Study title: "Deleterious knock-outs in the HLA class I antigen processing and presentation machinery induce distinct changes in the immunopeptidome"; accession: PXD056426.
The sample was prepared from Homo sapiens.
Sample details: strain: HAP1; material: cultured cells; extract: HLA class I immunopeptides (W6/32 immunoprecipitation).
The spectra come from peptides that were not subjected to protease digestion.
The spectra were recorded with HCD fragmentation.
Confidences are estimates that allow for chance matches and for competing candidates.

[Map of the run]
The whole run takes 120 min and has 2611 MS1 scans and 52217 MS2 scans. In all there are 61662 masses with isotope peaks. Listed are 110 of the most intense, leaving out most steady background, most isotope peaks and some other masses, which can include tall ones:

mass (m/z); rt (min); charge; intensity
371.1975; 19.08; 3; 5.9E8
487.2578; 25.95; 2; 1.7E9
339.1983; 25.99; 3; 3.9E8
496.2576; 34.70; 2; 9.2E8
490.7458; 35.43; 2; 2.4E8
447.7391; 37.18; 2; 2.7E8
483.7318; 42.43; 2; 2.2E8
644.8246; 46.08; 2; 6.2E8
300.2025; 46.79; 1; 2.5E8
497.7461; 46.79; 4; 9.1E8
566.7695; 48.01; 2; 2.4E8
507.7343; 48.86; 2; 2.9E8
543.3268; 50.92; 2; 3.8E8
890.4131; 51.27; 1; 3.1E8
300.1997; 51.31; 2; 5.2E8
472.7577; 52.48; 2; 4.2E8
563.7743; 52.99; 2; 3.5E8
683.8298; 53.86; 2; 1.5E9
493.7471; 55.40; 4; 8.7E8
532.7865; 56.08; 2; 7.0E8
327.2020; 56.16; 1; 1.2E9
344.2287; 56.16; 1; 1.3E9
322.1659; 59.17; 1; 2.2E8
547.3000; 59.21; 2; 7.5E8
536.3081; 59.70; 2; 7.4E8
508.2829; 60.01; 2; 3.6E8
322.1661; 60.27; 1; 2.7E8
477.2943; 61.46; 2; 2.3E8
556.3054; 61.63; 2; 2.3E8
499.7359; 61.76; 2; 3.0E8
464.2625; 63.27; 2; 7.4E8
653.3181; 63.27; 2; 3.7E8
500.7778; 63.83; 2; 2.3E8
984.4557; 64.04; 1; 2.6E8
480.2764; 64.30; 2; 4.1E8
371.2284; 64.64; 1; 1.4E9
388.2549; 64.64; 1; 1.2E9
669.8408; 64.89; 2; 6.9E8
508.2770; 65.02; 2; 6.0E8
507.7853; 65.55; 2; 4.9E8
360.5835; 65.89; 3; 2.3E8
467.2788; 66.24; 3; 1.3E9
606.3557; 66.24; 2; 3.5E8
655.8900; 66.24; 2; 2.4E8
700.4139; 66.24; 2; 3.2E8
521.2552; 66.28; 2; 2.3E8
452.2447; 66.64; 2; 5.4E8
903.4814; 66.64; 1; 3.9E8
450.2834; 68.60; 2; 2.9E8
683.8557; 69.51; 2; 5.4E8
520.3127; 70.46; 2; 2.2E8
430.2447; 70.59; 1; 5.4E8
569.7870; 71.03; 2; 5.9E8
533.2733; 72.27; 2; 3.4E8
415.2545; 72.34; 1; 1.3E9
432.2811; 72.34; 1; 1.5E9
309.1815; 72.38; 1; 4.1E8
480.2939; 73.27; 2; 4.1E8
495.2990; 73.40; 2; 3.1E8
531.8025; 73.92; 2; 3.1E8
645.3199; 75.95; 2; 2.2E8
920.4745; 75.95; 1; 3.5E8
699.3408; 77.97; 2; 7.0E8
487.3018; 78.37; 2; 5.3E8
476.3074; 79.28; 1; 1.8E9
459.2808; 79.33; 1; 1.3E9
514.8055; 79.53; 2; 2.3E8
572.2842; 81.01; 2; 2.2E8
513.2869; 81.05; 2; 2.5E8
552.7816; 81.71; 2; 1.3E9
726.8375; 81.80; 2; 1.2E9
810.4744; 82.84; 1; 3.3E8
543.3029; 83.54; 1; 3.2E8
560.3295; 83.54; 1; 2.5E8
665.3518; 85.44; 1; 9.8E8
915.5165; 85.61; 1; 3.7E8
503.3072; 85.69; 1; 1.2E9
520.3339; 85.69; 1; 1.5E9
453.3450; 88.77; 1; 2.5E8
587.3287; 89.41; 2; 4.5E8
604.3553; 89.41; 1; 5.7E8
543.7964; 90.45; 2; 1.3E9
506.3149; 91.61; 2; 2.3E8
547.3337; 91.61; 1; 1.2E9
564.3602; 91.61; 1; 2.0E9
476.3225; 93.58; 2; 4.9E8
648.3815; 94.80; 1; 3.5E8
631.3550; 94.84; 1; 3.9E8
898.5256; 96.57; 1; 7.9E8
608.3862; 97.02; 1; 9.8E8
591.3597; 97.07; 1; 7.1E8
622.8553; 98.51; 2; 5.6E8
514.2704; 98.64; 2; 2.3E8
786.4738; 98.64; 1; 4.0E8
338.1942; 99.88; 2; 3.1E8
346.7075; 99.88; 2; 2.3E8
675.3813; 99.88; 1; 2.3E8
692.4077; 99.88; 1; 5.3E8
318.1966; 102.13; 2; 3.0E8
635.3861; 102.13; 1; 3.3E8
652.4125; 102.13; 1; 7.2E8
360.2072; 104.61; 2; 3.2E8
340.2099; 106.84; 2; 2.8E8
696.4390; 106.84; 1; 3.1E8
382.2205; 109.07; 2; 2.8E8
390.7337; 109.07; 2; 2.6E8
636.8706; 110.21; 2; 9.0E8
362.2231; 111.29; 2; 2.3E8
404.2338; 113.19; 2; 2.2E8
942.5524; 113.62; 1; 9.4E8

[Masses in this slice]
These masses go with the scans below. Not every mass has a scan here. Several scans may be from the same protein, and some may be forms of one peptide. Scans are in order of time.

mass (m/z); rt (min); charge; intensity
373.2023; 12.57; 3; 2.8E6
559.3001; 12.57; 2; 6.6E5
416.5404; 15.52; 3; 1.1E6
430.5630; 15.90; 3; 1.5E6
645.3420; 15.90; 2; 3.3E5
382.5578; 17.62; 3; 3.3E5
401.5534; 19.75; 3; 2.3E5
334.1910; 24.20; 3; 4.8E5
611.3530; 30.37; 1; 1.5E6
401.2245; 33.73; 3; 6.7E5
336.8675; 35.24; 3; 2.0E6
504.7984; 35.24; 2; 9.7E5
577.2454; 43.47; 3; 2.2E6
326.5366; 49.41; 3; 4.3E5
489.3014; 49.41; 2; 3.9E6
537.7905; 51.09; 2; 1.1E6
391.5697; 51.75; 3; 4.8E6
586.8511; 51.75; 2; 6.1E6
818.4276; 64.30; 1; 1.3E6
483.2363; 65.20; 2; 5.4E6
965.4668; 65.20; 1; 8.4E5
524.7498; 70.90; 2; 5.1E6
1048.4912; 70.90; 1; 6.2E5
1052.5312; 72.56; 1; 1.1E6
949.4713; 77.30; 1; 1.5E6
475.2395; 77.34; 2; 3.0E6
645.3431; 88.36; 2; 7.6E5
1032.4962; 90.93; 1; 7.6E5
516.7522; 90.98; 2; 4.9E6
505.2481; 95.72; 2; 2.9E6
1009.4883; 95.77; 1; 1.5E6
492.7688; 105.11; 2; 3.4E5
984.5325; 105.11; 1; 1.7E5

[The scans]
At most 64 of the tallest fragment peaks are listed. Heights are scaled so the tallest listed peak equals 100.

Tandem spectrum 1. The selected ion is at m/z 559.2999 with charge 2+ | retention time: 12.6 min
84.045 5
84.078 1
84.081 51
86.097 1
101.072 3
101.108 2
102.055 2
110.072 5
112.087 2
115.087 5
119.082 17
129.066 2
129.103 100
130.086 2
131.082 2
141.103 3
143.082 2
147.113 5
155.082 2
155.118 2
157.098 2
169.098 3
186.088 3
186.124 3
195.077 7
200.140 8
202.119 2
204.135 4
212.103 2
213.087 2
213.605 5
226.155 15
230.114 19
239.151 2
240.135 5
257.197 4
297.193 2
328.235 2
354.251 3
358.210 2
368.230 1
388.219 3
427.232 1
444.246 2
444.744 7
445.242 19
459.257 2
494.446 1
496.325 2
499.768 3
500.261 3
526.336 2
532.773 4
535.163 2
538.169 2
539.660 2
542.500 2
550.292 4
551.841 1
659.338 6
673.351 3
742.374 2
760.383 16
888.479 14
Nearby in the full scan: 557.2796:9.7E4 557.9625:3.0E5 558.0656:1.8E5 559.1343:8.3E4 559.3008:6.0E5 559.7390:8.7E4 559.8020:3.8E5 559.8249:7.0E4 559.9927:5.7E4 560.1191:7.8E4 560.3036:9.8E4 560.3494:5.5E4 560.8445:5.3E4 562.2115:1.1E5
Fragment assignments: y1 = 147.113 | y2 = 204.135 | y4 = 388.219 | y5 = 445.242 | y7 = 659.338 | y8 = 760.383 | y9 = 888.479 | y9²⁺ = 444.744 | b2 = 230.114 | b3 = 358.210 | b4 = 459.257 | b6 = 673.351 | y1-H2O = 129.103 | y1-NH3 = 130.086 | y2-H2O = 186.124 | y5-H2O = 427.232 | y8-H2O = 742.374 | y10-H2O²⁺ = 499.768 | y10-NH3²⁺ = 500.261 | b2-H2O = 212.103 | b2-NH3 = 213.087 | a2 = 202.119 | precursor-H2O²⁺ = 550.292 | internal-KTVD = 444.246 | imm Q-NH3 = 84.045 | imm K-NH3 = 84.081 | imm Q = 101.072 | imm K = 101.108
Putative peptide: TQKTVDGPSGK - 0.99

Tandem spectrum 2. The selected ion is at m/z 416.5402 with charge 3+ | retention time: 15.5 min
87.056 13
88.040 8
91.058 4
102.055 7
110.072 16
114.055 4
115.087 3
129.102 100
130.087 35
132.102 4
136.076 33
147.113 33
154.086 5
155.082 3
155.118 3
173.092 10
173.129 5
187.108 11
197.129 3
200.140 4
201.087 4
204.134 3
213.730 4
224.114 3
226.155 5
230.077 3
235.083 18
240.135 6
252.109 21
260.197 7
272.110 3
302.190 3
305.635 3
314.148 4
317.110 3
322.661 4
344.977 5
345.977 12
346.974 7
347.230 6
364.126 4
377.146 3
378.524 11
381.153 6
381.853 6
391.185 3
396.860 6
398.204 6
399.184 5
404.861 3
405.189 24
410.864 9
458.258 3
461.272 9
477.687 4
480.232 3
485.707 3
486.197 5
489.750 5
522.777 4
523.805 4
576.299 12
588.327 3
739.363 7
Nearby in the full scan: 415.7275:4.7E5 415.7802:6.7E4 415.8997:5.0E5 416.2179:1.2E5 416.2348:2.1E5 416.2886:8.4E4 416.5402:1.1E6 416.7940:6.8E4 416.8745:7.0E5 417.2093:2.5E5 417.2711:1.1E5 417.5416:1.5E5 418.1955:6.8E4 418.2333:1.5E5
Fragment assignments: y1 = 147.113 | y2 = 260.197 | y3 = 347.230 | y4 = 461.272 | y5 = 576.299 | y6 = 739.363 | y9³⁺ = 378.524 | b2 = 252.109 | b3 = 381.153 | y1-H2O = 129.102 | y1-NH3 = 130.087 | y8-H2O²⁺ = 489.750 | b2-NH3 = 235.083 | b3-NH3 = 364.126 | b8-H2O²⁺ = 485.707 | b8-NH3²⁺ = 486.197 | a1 = 87.056 | a2 = 224.114 | precursor-NH3³⁺ = 410.864 | internal-DN = 230.077 | internal-DNS = 317.110 | imm D = 88.040 | imm E = 102.055 | imm H = 110.072 | imm Y = 136.076
Putative peptide: NHEKYDNSLK - 0.99

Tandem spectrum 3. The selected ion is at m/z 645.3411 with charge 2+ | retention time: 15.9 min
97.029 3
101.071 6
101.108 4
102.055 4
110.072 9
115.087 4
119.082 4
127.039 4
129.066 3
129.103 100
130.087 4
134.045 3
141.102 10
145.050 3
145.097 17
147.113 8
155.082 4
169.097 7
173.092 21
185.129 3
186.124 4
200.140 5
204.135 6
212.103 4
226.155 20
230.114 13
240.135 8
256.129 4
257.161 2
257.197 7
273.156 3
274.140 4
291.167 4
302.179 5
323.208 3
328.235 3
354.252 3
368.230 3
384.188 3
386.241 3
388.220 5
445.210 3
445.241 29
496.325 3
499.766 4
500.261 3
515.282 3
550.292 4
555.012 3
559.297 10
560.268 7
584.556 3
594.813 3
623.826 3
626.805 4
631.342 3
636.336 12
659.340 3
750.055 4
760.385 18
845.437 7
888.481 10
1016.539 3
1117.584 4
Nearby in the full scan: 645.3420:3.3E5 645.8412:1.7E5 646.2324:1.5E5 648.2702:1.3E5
Against scan 1, this peptide measures about 172.08 Da heavier. The peaks in common include that scan's y1, y2, y4, y5, y7, y8 and y9. Moved by the same mass: scan 1's b4 to 631.342 (b6 here), b6 to 845.437 (b8 here).
Fragment assignments: y1 = 147.113 | y2 = 204.135 | y3 = 291.167 | y4 = 388.220 | y5 = 445.241 | y6 = 560.268 | y7 = 659.340 | y8 = 760.385 | y9 = 888.481 | y10 = 1016.539 | y11 = 1117.584 | y11²⁺ = 559.297 | y12²⁺ = 594.813 | b2 = 173.092 | b3 = 274.140 | b6 = 631.342 | b8 = 845.437 | b10²⁺ = 500.261 | y1-H2O = 129.103 | y1-NH3 = 130.087 | y2-H2O = 186.124 | y3-H2O = 273.156 | y10-H2O²⁺ = 499.766 | y11-H2O²⁺ = 550.292 | b2-H2O = 155.082 | b3-H2O = 256.129 | b4-H2O = 384.188 | a2 = 145.097 | precursor-H2O²⁺ = 636.336 | internal-TQ-H2O = 212.103 | internal-TQ = 230.114 | internal-QK = 257.161 | imm Q = 101.071 | imm K = 101.108
Putative peptide: TATQKTVDGPSGK - 0.99

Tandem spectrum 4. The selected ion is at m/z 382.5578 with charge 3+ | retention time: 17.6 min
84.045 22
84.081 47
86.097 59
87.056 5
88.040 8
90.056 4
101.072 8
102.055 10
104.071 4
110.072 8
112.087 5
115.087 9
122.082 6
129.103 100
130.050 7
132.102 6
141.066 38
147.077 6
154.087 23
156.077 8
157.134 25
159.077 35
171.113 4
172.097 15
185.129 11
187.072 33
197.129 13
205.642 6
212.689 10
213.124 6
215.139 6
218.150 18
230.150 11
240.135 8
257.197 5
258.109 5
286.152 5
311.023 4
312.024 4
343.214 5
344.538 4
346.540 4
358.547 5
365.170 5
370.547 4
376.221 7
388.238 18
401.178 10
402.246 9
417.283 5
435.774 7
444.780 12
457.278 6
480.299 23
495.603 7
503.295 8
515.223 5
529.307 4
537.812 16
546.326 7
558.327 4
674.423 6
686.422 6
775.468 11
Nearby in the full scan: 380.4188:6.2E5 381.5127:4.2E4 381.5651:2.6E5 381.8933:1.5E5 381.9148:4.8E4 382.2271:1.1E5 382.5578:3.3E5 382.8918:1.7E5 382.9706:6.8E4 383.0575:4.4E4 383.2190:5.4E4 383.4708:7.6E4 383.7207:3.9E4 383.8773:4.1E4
Fragment assignments: y1 = 90.056 | y2 = 218.150 | y4 = 417.283 | y5 = 546.326 | y6 = 674.423 | y7 = 775.468 | y7²⁺ = 388.238 | y8²⁺ = 444.780 | y9²⁺ = 480.299 | y10²⁺ = 537.812 | b2 = 187.072 | b3 = 258.109 | y8-H2O²⁺ = 435.774 | a2 = 159.077 | internal-KEAK = 457.278 | imm E-H2O = 84.045 | imm K-NH3 = 84.081 | imm L/I = 86.097 | imm D = 88.040 | imm E = 102.055
Putative peptide: ADAITKEAKKA - 0.99
Probable co-eluting peptide: REDNQTNRL/3 at m/z 382.53, with y1 = 132.102 | b2 = 286.152 | b3 = 401.178 | y3 = 402.246 | y4 = 503.295 | b4 = 515.223

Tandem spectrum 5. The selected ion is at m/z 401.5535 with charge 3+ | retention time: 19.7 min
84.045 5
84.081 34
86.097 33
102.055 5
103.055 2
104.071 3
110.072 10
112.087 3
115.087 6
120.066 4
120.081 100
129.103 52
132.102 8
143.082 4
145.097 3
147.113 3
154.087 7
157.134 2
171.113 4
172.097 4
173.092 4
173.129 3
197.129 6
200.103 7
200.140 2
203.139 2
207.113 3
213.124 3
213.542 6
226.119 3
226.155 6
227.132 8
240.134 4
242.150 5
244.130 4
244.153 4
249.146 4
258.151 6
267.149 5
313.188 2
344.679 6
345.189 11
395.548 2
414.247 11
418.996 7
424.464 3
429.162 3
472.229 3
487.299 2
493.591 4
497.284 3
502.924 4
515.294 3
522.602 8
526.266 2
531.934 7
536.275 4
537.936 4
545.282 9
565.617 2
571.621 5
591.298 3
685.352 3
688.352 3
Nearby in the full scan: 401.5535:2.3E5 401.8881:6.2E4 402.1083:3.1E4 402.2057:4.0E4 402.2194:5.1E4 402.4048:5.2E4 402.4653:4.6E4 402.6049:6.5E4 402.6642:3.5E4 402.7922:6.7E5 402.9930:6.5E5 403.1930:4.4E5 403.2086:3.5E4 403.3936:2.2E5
Fragment assignments: y1 = 132.102 | y5 = 591.298 | y6 = 688.352 | y6²⁺ = 344.679 | b3 = 414.247 | b4 = 515.294 | b4²⁺ = 258.151 | b8²⁺ = 472.229 | b9²⁺ = 536.275 | b4-H2O = 497.284 | b4-H2O²⁺ = 249.146 | a4 = 487.299 | precursor-H2O³⁺ = 395.548 | imm E-H2O = 84.045 | imm K-NH3 = 84.081 | imm L/I = 86.097 | imm E = 102.055 | imm R-NH3 = 112.087
Putative peptide: REKTPSEDKL - 0.99

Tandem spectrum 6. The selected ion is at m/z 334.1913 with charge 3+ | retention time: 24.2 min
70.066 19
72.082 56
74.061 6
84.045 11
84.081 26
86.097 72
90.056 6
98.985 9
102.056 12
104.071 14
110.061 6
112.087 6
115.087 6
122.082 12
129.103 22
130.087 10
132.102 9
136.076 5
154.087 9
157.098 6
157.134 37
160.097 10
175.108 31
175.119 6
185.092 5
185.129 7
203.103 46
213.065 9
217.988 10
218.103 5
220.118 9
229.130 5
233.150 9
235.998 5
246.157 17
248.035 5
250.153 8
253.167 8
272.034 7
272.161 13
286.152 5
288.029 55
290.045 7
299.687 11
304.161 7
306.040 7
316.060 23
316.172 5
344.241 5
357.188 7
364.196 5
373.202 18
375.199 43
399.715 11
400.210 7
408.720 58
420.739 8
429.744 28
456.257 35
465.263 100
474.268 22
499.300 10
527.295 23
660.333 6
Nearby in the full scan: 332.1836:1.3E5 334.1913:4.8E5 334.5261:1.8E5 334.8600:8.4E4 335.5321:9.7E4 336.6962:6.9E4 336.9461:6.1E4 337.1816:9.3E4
Fragment assignments: y1 = 90.056 | y2 = 246.157 | y3 = 375.199 | y4 = 474.268 | y6 = 660.333 | y7²⁺ = 408.720 | y8²⁺ = 465.263 | b2 = 185.129 | b5 = 527.295 | b8²⁺ = 456.257 | y2-NH3 = 229.130 | y3-H2O = 357.188 | y7-H2O²⁺ = 399.715 | y7-NH3²⁺ = 400.210 | a2 = 157.134 | a5 = 499.300 | internal-ER = 286.152 | imm V = 72.082 | imm E-H2O = 84.045 | imm L/I = 86.097 | imm E = 102.056 | imm R-NH3 = 112.087
Putative peptide: ALRGEVERA - 0.99

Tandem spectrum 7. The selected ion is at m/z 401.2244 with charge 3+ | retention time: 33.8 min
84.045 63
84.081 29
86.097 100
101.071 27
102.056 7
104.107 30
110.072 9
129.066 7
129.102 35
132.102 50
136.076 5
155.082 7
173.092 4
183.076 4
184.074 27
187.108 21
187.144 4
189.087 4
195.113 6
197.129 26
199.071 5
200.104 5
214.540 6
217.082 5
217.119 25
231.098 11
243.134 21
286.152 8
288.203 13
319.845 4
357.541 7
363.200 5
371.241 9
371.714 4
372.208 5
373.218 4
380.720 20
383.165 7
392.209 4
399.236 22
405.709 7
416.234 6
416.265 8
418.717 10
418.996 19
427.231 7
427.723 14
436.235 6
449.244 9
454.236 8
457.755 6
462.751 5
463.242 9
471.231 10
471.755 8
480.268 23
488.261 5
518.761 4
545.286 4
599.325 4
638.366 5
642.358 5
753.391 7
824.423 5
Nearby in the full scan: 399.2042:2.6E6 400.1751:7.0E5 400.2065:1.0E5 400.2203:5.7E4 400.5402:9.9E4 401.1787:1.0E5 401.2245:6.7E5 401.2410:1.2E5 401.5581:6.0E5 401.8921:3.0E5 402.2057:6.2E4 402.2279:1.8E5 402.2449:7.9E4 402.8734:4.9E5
Fragment assignments: y1 = 132.102 | b2 = 286.152 | b3 = 399.236 | b5 = 642.358 | b6²⁺ = 372.208 | b7²⁺ = 436.235 | b8²⁺ = 471.755 | y2-NH3 = 243.134 | b6-H2O²⁺ = 363.200 | b7-H2O²⁺ = 427.231 | b7-NH3²⁺ = 427.723 | b8-H2O²⁺ = 462.751 | b8-NH3²⁺ = 463.242 | a3 = 371.241 | imm E-H2O = 84.045 | imm K-NH3 = 84.081 | imm L/I = 86.097 | imm Q = 101.071 | imm E = 102.056
Putative peptide: REIKDTQAQL - 0.99

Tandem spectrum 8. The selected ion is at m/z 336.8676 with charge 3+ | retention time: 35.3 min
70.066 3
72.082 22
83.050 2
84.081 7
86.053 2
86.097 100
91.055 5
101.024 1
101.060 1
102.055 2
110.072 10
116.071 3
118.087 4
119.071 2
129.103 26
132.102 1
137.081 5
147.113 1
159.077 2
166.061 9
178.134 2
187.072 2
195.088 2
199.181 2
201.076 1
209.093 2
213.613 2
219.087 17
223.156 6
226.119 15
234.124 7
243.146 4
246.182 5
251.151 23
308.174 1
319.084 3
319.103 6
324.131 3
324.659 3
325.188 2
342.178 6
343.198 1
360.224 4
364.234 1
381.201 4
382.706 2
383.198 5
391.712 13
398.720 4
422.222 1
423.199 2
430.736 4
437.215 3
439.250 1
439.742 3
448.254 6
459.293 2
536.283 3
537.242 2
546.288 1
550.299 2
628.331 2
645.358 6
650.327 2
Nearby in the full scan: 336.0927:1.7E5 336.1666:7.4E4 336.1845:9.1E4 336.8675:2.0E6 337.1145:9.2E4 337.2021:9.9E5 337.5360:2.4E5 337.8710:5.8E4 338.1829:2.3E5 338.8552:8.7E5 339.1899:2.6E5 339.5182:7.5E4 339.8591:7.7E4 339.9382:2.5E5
Fragment assignments: y1 = 118.087 | y2 = 246.182 | y3 = 360.224 | y4 = 459.293 | y6 = 645.358 | y7²⁺ = 391.712 | y8²⁺ = 448.254 | b3 = 364.234 | b5 = 550.299 | b6²⁺ = 325.188 | y3-NH3 = 343.198 | y6-NH3 = 628.331 | y7-H2O²⁺ = 382.706 | y7-NH3²⁺ = 383.198 | y8-H2O²⁺ = 439.250 | y8-NH3²⁺ = 439.742 | a2 = 199.181 | internal-GE-CO = 159.077 | internal-GE = 187.072 | internal-HG = 195.088 | internal-LH-CO = 223.156 | internal-NK = 243.146 | internal-LH = 251.151 | internal-LHG = 308.174 | internal-HGE = 324.131 | internal-HGEV = 423.199 | internal-LHGE = 437.215 | imm V = 72.082 | imm K-NH3 = 84.081 | imm L/I = 86.097 | imm E = 102.055 | imm H = 110.072
Putative peptide: ILHGEVNKV - 0.99

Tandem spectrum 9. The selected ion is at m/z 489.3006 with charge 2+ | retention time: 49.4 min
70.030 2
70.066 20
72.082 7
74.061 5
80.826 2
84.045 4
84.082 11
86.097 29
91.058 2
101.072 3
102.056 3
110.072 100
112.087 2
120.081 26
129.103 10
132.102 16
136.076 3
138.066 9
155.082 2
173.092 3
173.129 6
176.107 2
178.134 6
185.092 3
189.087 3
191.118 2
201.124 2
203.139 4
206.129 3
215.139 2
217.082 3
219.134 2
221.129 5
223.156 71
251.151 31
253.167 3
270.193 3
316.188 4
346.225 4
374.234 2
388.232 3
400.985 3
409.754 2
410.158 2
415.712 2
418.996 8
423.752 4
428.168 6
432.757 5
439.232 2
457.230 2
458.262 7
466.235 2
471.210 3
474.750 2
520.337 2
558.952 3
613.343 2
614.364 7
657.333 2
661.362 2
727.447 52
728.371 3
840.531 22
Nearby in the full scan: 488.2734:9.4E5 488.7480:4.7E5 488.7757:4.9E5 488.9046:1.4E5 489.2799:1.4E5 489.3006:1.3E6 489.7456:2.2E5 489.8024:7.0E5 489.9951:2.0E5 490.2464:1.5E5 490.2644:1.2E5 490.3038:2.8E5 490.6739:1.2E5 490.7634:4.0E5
Fragment assignments: y1 = 132.102 | y2 = 203.139 | y5 = 458.262 | y6 = 614.364 | y7 = 727.447 | y8 = 840.531 | b2 = 251.151 | b4 = 520.337 | b7²⁺ = 388.232 | b8²⁺ = 423.752 | b3-H2O = 346.225 | a2 = 223.156 | internal-PG = 155.082 | internal-TA = 173.092 | internal-LR = 270.193 | imm P = 70.066 | imm T = 74.061 | imm L/I = 86.097 | imm H = 110.072 | imm R-NH3 = 112.087
Putative peptide: HILRPGTAL - 0.99

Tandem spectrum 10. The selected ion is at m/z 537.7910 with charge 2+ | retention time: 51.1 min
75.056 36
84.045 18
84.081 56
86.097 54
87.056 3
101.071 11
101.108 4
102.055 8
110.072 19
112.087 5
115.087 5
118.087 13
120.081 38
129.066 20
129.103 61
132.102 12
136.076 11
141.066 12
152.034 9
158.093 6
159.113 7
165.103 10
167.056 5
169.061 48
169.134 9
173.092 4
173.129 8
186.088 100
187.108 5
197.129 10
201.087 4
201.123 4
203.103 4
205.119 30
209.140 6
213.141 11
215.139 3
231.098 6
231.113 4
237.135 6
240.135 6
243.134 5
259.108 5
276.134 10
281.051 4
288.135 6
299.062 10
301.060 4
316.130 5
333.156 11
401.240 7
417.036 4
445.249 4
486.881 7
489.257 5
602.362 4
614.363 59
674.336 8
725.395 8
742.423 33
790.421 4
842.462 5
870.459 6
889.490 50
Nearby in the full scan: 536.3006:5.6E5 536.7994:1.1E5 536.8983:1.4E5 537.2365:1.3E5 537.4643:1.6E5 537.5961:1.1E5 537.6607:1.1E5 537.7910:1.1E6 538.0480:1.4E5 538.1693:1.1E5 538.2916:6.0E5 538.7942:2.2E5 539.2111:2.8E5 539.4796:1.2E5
Fragment assignments: y1 = 118.087 | y2 = 205.119 | y4 = 401.240 | y6 = 614.363 | y7 = 742.423 | y8 = 889.490 | y8²⁺ = 445.249 | b2 = 186.088 | b3 = 333.156 | b6 = 674.336 | b8 = 870.459 | y2-H2O = 187.108 | y7-NH3 = 725.395 | b2-NH3 = 169.061 | b3-NH3 = 316.130 | a2 = 158.093 | a8 = 842.462 | internal-PV-CO = 169.134 | internal-PV = 197.129 | internal-QF = 276.134 | internal-FQGR = 489.257 | imm Q-NH3 = 84.045 | imm Q = 101.071 | imm R-NH3 = 112.087 | imm F = 120.081
Putative peptide: GQFQGRPVSV - 0.99

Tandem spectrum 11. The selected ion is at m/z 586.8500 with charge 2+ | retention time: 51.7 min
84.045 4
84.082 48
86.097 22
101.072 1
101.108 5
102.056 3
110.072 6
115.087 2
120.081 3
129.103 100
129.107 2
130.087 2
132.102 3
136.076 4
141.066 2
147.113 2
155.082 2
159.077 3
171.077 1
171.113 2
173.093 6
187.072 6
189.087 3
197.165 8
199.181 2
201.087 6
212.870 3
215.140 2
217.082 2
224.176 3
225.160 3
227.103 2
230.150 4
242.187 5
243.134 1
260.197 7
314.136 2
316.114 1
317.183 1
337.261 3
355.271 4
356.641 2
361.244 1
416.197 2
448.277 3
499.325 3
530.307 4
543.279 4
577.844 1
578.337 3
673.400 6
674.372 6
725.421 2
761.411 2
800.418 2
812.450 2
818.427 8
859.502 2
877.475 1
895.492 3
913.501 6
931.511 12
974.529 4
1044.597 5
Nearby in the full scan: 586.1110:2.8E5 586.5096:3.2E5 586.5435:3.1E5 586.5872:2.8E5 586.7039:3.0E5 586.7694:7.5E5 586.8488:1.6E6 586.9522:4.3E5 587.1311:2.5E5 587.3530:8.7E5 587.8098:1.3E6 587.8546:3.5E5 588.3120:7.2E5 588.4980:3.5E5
Fragment assignments: y1 = 132.102 | y2 = 260.197 | y3 = 361.244 | y4 = 448.277 | y6 = 674.372 | y7 = 761.411 | y8 = 818.427 | y9 = 931.511 | y10 = 1044.597 | b2 = 242.187 | b3 = 355.271 | b5 = 499.325 | b7 = 725.421 | b8 = 812.450 | b9 = 913.501 | y8-H2O = 800.418 | b2-H2O = 224.176 | b2-NH3 = 225.160 | b3-H2O = 337.261 | b9-H2O = 895.492 | a1 = 101.108 | precursor-H2O²⁺ = 577.844 | precursor-NH3²⁺ = 578.337 | internal-SPE = 314.136 | internal-STK = 317.183 | internal-PESTK = 543.279 | imm E-H2O = 84.045 | imm K-NH3 = 84.082 | imm L/I = 86.097 | imm E = 102.056
Putative peptide: KLLGSPESTKL - 0.99
Probable co-eluting peptide: AEDSVSQRAVL/2 at m/z 587.81, with b2 = 201.087 | b3 = 316.114 | y6 = 673.400 | y8 = 859.502 | y9 = 974.529

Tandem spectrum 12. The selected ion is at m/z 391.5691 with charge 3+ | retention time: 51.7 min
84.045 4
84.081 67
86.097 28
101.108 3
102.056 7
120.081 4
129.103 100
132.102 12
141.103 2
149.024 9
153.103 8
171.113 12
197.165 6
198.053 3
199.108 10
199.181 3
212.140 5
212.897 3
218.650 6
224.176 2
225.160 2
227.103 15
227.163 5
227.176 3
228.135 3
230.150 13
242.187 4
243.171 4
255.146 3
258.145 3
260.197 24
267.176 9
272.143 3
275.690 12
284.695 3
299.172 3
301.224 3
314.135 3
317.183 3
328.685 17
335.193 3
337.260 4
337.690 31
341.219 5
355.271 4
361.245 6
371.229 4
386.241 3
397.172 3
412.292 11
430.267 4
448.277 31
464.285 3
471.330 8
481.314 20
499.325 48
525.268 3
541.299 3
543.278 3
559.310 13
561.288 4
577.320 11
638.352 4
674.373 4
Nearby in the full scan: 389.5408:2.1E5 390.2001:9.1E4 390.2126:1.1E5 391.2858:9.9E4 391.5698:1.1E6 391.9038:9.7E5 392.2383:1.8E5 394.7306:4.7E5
Same neutral mass as scan 11, in a different charge state and at about the same time. Shared peaks include that scan's b2, b3, b5, y1, y2, y3, y4 and y6.
Fragment assignments: y1 = 132.102 | y2 = 260.197 | y3 = 361.245 | y4 = 448.277 | y5 = 577.320 | y6 = 674.373 | y6²⁺ = 337.690 | b2 = 242.187 | b3 = 355.271 | b4 = 412.292 | b5 = 499.325 | y2-NH3 = 243.171 | y4-H2O = 430.267 | y5-H2O = 559.310 | y6-H2O²⁺ = 328.685 | b2-H2O = 224.176 | b2-NH3 = 225.160 | b3-H2O = 337.260 | b5-H2O = 481.314 | a1 = 101.108 | a5 = 471.330 | internal-LG = 171.113 | internal-PE-CO = 199.108 | internal-LL-CO = 199.181 | internal-TK-H2O = 212.140 | internal-PE = 227.103 | internal-LL = 227.176 | internal-TK = 230.150 | internal-LGS = 258.145 | internal-STK-H2O = 299.172 | internal-SPE = 314.135 | internal-STK = 317.183 | internal-LLGS = 371.229 | internal-PESTK = 543.278 | imm E-H2O = 84.045 | imm K-NH3 = 84.081 | imm L/I = 86.097 | imm E = 102.056
Putative peptide: KLLGSPESTKL - 0.99

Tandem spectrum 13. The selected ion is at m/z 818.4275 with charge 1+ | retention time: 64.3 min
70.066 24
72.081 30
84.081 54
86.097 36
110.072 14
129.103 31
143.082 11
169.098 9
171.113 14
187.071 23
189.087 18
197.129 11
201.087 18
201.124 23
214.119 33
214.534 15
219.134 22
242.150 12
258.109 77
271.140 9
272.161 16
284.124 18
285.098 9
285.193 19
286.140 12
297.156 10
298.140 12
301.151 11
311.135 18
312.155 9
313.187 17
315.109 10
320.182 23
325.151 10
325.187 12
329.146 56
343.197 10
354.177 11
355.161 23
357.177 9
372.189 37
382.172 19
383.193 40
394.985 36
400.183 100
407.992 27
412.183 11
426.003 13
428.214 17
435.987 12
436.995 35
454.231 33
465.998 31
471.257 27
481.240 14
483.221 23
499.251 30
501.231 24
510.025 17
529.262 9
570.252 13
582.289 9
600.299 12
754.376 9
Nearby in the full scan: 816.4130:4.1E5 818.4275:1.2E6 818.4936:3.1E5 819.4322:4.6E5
Fragment assignments: y2 = 219.134 | y3 = 320.182 | b2 = 187.071 | b3 = 258.109 | b4 = 329.146 | b5 = 400.183 | b6 = 499.251 | b7 = 600.299 | y2-H2O = 201.124 | b4-H2O = 311.135 | b5-H2O = 382.172 | b6-H2O = 481.240 | b7-H2O = 582.289 | a4 = 301.151 | a5 = 372.189 | a6 = 471.257 | internal-AAA = 214.119 | internal-AAV = 242.150 | internal-AVT = 272.161 | internal-AAAV = 313.187 | internal-AAVT = 343.197 | imm V = 72.081 | imm L/I = 86.097
Putative peptide: GEAAAVTSL - 0.90; or AQEAVTLS - 0.05
Another sequence also explains some of the peaks.

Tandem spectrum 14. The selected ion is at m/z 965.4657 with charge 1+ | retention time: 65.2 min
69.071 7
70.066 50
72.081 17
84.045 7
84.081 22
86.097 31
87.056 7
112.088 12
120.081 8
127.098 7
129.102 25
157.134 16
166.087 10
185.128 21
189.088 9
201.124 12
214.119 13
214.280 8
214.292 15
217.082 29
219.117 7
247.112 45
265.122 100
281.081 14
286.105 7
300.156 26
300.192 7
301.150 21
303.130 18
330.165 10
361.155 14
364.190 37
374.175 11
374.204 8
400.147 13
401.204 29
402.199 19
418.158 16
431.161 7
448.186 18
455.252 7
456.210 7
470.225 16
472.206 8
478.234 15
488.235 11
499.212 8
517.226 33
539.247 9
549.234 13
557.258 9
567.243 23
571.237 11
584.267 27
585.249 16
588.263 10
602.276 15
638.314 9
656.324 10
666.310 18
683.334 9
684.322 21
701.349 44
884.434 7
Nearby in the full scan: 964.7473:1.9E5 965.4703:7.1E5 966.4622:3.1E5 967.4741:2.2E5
Fragment assignments: y2 = 265.122 | y3 = 364.190 | y4 = 478.234 | y6 = 666.310 | b2 = 185.128 | b3 = 300.156 | b4 = 401.204 | b5 = 488.235 | b6 = 602.276 | b7 = 701.349 | y2-CH4SO = 201.124 | y2-H2O = 247.112 | y3-CH4SO = 300.192 | b5-H2O = 470.225 | b6-H2O = 584.267 | b6-NH3 = 585.249 | b7-H2O = 683.334 | b7-NH3 = 684.322 | a2 = 157.134 | internal-TS = 189.088 | internal-NV = 214.119 | internal-DT = 217.082 | internal-SNV = 301.150 | internal-TSN = 303.130 | internal-LDT = 330.165 | internal-NVM(+15.99) = 361.155 | internal-TSNV = 402.199 | internal-DTSN = 418.158 | internal-SNVM(+15.99) = 448.186 | imm V = 72.081 | imm L/I = 86.097 | imm N = 87.056
Putative peptide: ALDTSNVM(+15.99)V - 0.99

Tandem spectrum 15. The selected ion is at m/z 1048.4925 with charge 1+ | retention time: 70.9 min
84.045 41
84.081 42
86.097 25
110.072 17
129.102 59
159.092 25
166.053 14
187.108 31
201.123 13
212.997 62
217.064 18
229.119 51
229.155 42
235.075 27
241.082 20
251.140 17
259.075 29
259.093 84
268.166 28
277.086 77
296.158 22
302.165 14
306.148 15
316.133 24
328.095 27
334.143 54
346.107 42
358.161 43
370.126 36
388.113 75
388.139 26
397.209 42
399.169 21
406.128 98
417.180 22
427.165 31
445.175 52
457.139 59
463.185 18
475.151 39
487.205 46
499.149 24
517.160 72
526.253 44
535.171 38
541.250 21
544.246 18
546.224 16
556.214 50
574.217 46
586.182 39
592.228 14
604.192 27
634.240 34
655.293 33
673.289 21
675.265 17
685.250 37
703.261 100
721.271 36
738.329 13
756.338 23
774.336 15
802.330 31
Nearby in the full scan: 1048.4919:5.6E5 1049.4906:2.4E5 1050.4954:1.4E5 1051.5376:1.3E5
Fragment assignments: y2 = 229.155 | b2 = 229.119 | b3 = 358.161 | b4 = 487.205 | b5 = 634.240 | b6 = 721.271 | b6-H2O = 703.261 | b7-CH4SO = 756.338 | b7-H2O = 802.330 | a2 = 201.123 | imm E-H2O = 84.045 | imm L/I = 86.097
Putative peptide: VEEEM(+15.99)SVPL - 0.99

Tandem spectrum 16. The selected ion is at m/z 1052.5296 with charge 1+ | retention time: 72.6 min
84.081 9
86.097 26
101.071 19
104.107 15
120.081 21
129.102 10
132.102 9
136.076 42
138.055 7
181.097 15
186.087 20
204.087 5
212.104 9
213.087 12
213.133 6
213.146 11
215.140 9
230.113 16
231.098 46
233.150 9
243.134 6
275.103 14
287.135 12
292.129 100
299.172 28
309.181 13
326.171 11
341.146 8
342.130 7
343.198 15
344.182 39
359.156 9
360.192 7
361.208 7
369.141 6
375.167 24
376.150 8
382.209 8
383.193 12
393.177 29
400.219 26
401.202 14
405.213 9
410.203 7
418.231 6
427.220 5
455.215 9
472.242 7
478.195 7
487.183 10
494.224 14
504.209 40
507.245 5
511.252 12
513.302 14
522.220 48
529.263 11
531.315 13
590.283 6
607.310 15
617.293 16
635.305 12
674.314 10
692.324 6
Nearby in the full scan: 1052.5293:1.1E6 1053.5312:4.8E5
Fragment assignments: y1 = 132.102 | y2 = 233.150 | y3 = 361.208 | y4 = 418.231 | y5 = 531.315 | b2 = 292.129 | b3 = 393.177 | b4 = 522.220 | b5 = 635.305 | b6 = 692.324 | y2-H2O = 215.140 | y3-H2O = 343.198 | y4-H2O = 400.219 | y4-NH3 = 401.202 | y5-H2O = 513.302 | b4-H2O = 504.209 | b5-H2O = 617.293 | b6-H2O = 674.314 | a4 = 494.224 | a5 = 607.310 | internal-GQ = 186.087 | internal-QT-H2O = 212.104 | internal-TE-H2O = 213.087 | internal-QT = 230.113 | internal-TE = 231.098 | internal-EI = 243.134 | internal-GQT = 287.135 | internal-IGQ = 299.172 | internal-TEI-H2O = 326.171 | internal-QTE-H2O = 341.146 | internal-TEI = 344.182 | internal-QTE = 359.156 | internal-QTEI = 472.242 | imm L/I = 86.097 | imm Q = 101.071 | imm Y = 136.076
Putative peptide: YQTEIGQTL - 0.99

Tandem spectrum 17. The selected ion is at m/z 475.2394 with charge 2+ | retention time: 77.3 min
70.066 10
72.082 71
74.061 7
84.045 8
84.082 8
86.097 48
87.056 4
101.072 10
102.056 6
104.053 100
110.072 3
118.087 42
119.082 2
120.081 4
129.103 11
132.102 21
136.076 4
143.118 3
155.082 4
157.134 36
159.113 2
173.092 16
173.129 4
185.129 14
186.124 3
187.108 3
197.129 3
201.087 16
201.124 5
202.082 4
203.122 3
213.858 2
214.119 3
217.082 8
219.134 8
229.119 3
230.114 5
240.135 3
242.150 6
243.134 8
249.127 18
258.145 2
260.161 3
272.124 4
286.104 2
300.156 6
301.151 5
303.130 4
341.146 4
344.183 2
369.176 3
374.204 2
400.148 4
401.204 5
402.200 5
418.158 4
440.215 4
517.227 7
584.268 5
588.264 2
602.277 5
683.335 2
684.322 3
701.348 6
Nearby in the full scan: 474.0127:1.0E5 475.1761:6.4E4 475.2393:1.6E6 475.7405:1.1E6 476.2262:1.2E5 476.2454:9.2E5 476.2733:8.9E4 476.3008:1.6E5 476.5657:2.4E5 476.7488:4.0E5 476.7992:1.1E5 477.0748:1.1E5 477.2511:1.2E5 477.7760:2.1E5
Relative to scan 14, this peptide measures about 15.99 Da lighter. Recurring here: scan 14's b2, b3, b4, b6 and b7. Moved by the same mass: that scan's y2 to 249.127.
Fragment assignments: y1 = 118.087 | y2 = 249.127 | b2 = 185.129 | b3 = 300.156 | b4 = 401.204 | b6 = 602.277 | b7 = 701.348 | b6-H2O = 584.268 | b7-H2O = 683.335 | b7-NH3 = 684.322 | a2 = 157.134 | internal-NV-CO = 186.124 | internal-LD-CO = 201.124 | internal-SN = 202.082 | internal-NV = 214.119 | internal-DT = 217.082 | internal-LD = 229.119 | internal-SNV = 301.151 | internal-TSN = 303.130 | internal-TSNV = 402.200 | internal-DTSN = 418.158 | imm V = 72.082 | imm T = 74.061 | imm L/I = 86.097 | imm N = 87.056 | imm M = 104.053
Putative peptide: ALDTSNVMV - 0.99

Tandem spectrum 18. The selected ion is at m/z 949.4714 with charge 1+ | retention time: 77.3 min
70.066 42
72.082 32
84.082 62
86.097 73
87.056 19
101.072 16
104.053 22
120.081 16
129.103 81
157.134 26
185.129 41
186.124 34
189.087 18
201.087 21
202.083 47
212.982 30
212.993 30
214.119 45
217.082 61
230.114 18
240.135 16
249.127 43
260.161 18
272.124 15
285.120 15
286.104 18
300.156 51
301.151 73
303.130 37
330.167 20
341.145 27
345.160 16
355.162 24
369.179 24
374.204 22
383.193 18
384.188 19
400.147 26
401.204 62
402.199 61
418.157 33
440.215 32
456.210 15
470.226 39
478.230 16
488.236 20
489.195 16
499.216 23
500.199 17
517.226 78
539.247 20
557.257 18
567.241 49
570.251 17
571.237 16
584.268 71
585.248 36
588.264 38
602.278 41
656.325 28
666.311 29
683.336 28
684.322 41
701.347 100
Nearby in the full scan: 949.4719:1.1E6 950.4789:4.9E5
Same neutral mass as scan 17, at another charge and at about the same time. Recurring here: scan 17's b2, b3, b4, b6, b7 and y2.
Fragment assignments: y2 = 249.127 | b2 = 185.129 | b3 = 300.156 | b4 = 401.204 | b5 = 488.236 | b6 = 602.278 | b7 = 701.347 | b4-H2O = 383.193 | b5-H2O = 470.226 | b6-H2O = 584.268 | b6-NH3 = 585.248 | b7-H2O = 683.336 | b7-NH3 = 684.322 | a2 = 157.134 | internal-TSN-H2O = 285.120 | internal-SNV = 301.151 | internal-TSN = 303.130 | internal-LDT = 330.167 | internal-NVM = 345.160 | internal-TSNV = 402.199 | internal-DTSN = 418.157 | imm V = 72.082 | imm L/I = 86.097 | imm N = 87.056 | imm M = 104.053
Putative peptide: ALDTSNVMV - 0.99

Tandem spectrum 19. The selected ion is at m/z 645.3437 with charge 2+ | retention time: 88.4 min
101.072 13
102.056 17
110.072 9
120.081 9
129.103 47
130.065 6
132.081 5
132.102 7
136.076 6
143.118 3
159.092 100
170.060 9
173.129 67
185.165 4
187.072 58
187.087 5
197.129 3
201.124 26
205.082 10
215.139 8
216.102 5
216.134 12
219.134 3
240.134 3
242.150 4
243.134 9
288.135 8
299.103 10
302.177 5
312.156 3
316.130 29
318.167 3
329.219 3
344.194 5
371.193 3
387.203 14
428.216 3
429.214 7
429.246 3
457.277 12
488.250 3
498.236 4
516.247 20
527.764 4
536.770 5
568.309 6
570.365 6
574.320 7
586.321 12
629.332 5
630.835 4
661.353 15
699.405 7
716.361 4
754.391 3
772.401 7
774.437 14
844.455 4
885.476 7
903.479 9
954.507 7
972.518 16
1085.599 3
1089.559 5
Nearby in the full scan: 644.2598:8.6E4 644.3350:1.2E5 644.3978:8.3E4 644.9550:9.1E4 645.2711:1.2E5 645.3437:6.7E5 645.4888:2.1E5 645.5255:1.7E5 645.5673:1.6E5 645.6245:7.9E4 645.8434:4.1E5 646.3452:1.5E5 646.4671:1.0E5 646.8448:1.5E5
Fragment assignments: y2 = 205.082 | y3 = 318.167 | y5 = 574.320 | y6 = 661.353 | y7 = 774.437 | y8 = 903.479 | y9 = 1089.559 | b2 = 201.124 | b3 = 387.203 | b4 = 516.247 | b5 = 629.332 | b6 = 716.361 | b7 = 844.455 | b8 = 972.518 | b9 = 1085.599 | y2-H2O = 187.072 | y4-H2O = 428.216 | y8-H2O = 885.476 | y9-NH3²⁺ = 536.770 | b4-H2O = 498.236 | b8-H2O = 954.507 | a2 = 173.129 | a4 = 488.250 | internal-EI-CO = 215.139 | internal-SK = 216.134 | internal-QI = 242.150 | internal-EI = 243.134 | internal-WE-CO = 288.135 | internal-WE = 316.130 | internal-ISK = 329.219 | internal-SKQ = 344.194 | internal-QIE = 371.193 | internal-LWE = 429.214 | internal-ISKQ = 457.277 | imm Q = 101.072 | imm E = 102.056 | imm W = 159.092
Putative peptide: SLWEISKQIEG - 0.99

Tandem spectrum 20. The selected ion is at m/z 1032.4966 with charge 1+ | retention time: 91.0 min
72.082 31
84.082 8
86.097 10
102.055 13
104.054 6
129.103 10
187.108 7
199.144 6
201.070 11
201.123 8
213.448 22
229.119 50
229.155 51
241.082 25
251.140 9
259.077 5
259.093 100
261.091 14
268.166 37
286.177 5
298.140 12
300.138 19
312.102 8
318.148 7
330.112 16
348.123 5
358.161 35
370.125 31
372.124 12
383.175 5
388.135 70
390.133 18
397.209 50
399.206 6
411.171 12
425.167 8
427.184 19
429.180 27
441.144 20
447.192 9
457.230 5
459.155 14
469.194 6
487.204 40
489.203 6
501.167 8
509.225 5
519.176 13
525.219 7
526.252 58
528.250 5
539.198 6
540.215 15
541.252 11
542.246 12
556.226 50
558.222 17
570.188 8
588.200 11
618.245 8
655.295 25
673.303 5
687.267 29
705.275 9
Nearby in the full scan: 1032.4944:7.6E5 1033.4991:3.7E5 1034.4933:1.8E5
Compared with scan 15, this peptide measures about 16.00 Da lighter. Recurring here: scan 15's b2, b3, b4 and y2. Moved by the same mass: scan 15's b5 to 618.245, b6 to 705.275.
Fragment assignments: y2 = 229.155 | b2 = 229.119 | b3 = 358.161 | b4 = 487.204 | b5 = 618.245 | b6 = 705.275 | b4-H2O = 469.194 | b6-H2O = 687.267 | a2 = 201.123 | internal-MSV-H2O = 300.138 | internal-MSV = 318.148 | internal-EMS-H2O = 330.112 | internal-EMS = 348.123 | internal-EEE-H2O = 370.125 | internal-EEM-H2O = 372.124 | internal-EEE = 388.135 | internal-EEM = 390.133 | internal-EMSV = 447.192 | internal-EEEM = 519.176 | imm V = 72.082 | imm L/I = 86.097 | imm E = 102.055 | imm M = 104.054
Putative peptide: VEEEMSVPL - 0.99

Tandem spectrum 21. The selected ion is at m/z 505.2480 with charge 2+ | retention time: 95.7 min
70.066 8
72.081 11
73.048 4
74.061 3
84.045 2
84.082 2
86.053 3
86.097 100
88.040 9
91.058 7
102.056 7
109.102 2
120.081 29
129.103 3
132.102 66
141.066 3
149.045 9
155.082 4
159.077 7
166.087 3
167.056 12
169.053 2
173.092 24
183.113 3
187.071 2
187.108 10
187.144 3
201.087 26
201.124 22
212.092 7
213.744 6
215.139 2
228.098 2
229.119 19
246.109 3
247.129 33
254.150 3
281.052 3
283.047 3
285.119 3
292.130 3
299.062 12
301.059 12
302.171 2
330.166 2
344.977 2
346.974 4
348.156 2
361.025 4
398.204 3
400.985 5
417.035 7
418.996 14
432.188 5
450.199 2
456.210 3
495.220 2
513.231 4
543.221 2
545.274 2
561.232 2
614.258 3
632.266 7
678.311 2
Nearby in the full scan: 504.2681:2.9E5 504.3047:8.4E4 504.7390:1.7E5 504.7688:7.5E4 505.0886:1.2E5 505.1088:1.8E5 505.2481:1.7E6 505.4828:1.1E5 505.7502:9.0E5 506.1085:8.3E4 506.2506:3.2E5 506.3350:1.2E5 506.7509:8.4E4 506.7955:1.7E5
Fragment assignments: y1 = 132.102 | y2 = 247.129 | b2 = 201.087 | b3 = 348.156 | y2-H2O = 229.119 | b7-H2O = 632.266 | a2 = 173.092 | internal-GT-H2O = 141.066 | internal-GT = 159.077 | internal-TL-CO = 187.144 | internal-TL = 215.139 | internal-SGT-H2O = 228.098 | internal-SGT = 246.109 | internal-FGS = 292.130 | internal-TLD = 330.166 | imm T = 74.061 | imm E-H2O = 84.045 | imm L/I = 86.097 | imm D = 88.040 | imm E = 102.056 | imm F = 120.081
Putative peptide: AEFGSGTLDL - 0.90

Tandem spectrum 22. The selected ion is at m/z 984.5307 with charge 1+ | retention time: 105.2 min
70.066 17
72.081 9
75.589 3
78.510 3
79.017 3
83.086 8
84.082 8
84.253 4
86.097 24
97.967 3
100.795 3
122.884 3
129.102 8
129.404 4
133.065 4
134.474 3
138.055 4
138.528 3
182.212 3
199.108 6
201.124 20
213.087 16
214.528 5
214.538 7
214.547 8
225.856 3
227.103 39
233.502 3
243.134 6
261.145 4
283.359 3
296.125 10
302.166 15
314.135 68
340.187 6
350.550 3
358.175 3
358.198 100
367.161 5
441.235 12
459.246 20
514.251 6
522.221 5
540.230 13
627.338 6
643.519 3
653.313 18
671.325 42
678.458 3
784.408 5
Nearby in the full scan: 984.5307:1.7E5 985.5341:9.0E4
Fragment assignments: y2 = 261.145 | y3 = 358.198 | y4 = 459.246 | y6 = 671.325 | y7 = 784.408 | b2 = 201.124 | b6 = 627.338 | y2-H2O = 243.134 | y3-H2O = 340.187 | y4-H2O = 441.235 | y6-H2O = 653.313 | internal-TP = 199.108 | internal-PD = 213.087 | internal-PE = 227.103 | internal-PDT-H2O = 296.125 | internal-PDT = 314.135 | internal-PDTPE = 540.230 | imm P = 70.066 | imm L/I = 86.097
Putative peptide: SLIPDTPEI - 0.95

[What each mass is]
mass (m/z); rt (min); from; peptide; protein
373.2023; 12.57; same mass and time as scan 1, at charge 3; TQKTVDGPSGK; GAPDH
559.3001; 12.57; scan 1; TQKTVDGPSGK; GAPDH
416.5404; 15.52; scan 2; NHEKYDNSLK; GAPDH
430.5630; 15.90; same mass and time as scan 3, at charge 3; TATQKTVDGPSGK; GAPDH
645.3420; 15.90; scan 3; TATQKTVDGPSGK; GAPDH
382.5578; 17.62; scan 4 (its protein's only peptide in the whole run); ADAITKEAKKA; REEP5 (rests on one peptide)
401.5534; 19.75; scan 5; REKTPSEDKL; BOD1L1
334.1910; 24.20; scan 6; ALRGEVERA; SPTBN2
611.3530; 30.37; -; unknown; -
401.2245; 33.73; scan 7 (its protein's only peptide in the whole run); REIKDTQAQL; TMCC3 (rests on one peptide)
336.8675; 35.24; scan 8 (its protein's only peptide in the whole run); ILHGEVNKV; NUP62CL (rests on one peptide)
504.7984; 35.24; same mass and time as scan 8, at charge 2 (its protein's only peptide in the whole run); ILHGEVNKV; NUP62CL (rests on one peptide)
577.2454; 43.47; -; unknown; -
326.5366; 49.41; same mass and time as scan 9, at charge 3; HILRPGTAL; EPPK1
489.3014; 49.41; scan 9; HILRPGTAL; EPPK1
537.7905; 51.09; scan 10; GQFQGRPVSV; EPPK1
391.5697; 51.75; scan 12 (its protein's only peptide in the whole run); KLLGSPESTKL; RFT1 (rests on one peptide)
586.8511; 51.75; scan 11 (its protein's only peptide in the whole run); KLLGSPESTKL; RFT1 (rests on one peptide)
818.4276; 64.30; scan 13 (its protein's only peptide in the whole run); GEAAAVTSL; JMJD7 (rests on one peptide)
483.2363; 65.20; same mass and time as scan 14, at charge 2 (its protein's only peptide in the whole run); ALDTSNVM(+15.99)V; INF2 (rests on one peptide)
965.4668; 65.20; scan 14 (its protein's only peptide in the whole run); ALDTSNVM(+15.99)V; INF2 (rests on one peptide)
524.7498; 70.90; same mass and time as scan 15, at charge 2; VEEEM(+15.99)SVPL; NDUFV1
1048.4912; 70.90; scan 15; VEEEM(+15.99)SVPL; NDUFV1
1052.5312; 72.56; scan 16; YQTEIGQTL; FDPS
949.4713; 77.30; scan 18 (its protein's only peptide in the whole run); ALDTSNVMV; INF2 (rests on one peptide)
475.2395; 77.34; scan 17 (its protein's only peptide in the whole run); ALDTSNVMV; INF2 (rests on one peptide)
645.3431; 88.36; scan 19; SLWEISKQIEG; NDUFV1
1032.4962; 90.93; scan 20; VEEEMSVPL; NDUFV1
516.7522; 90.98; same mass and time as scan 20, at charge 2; VEEEMSVPL; NDUFV1
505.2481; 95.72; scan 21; AEFGSGTLDL; EPPK1
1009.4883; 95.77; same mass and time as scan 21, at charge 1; AEFGSGTLDL; EPPK1
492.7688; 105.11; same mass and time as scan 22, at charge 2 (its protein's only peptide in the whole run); SLIPDTPEI; LIFR (rests on one peptide)
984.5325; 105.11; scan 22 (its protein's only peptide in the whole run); SLIPDTPEI; LIFR (rests on one peptide)

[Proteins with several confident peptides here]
- Scans 1, 2 and 3: 3 peptides of Glyceraldehyde-3-phosphate dehydrogenase (GAPDH, P04406). These scans cover residues 136-145 and 182-194 of its 335 residues.
- Scans 9, 10 and 21: 3 peptides of Epiplakin (EPPK1, P58107). These scans cover residues 1594-1602, 2555-2564 and 2650-2659 of its 5088 residues.
- Scans 15, 19 and 20: 2 peptides of NADH dehydrogenase [ubiquinone] flavoprotein 1, mitochondrial (NDUFV1, P49821). These scans cover residues 288-296 and 411-421 of its 464 residues.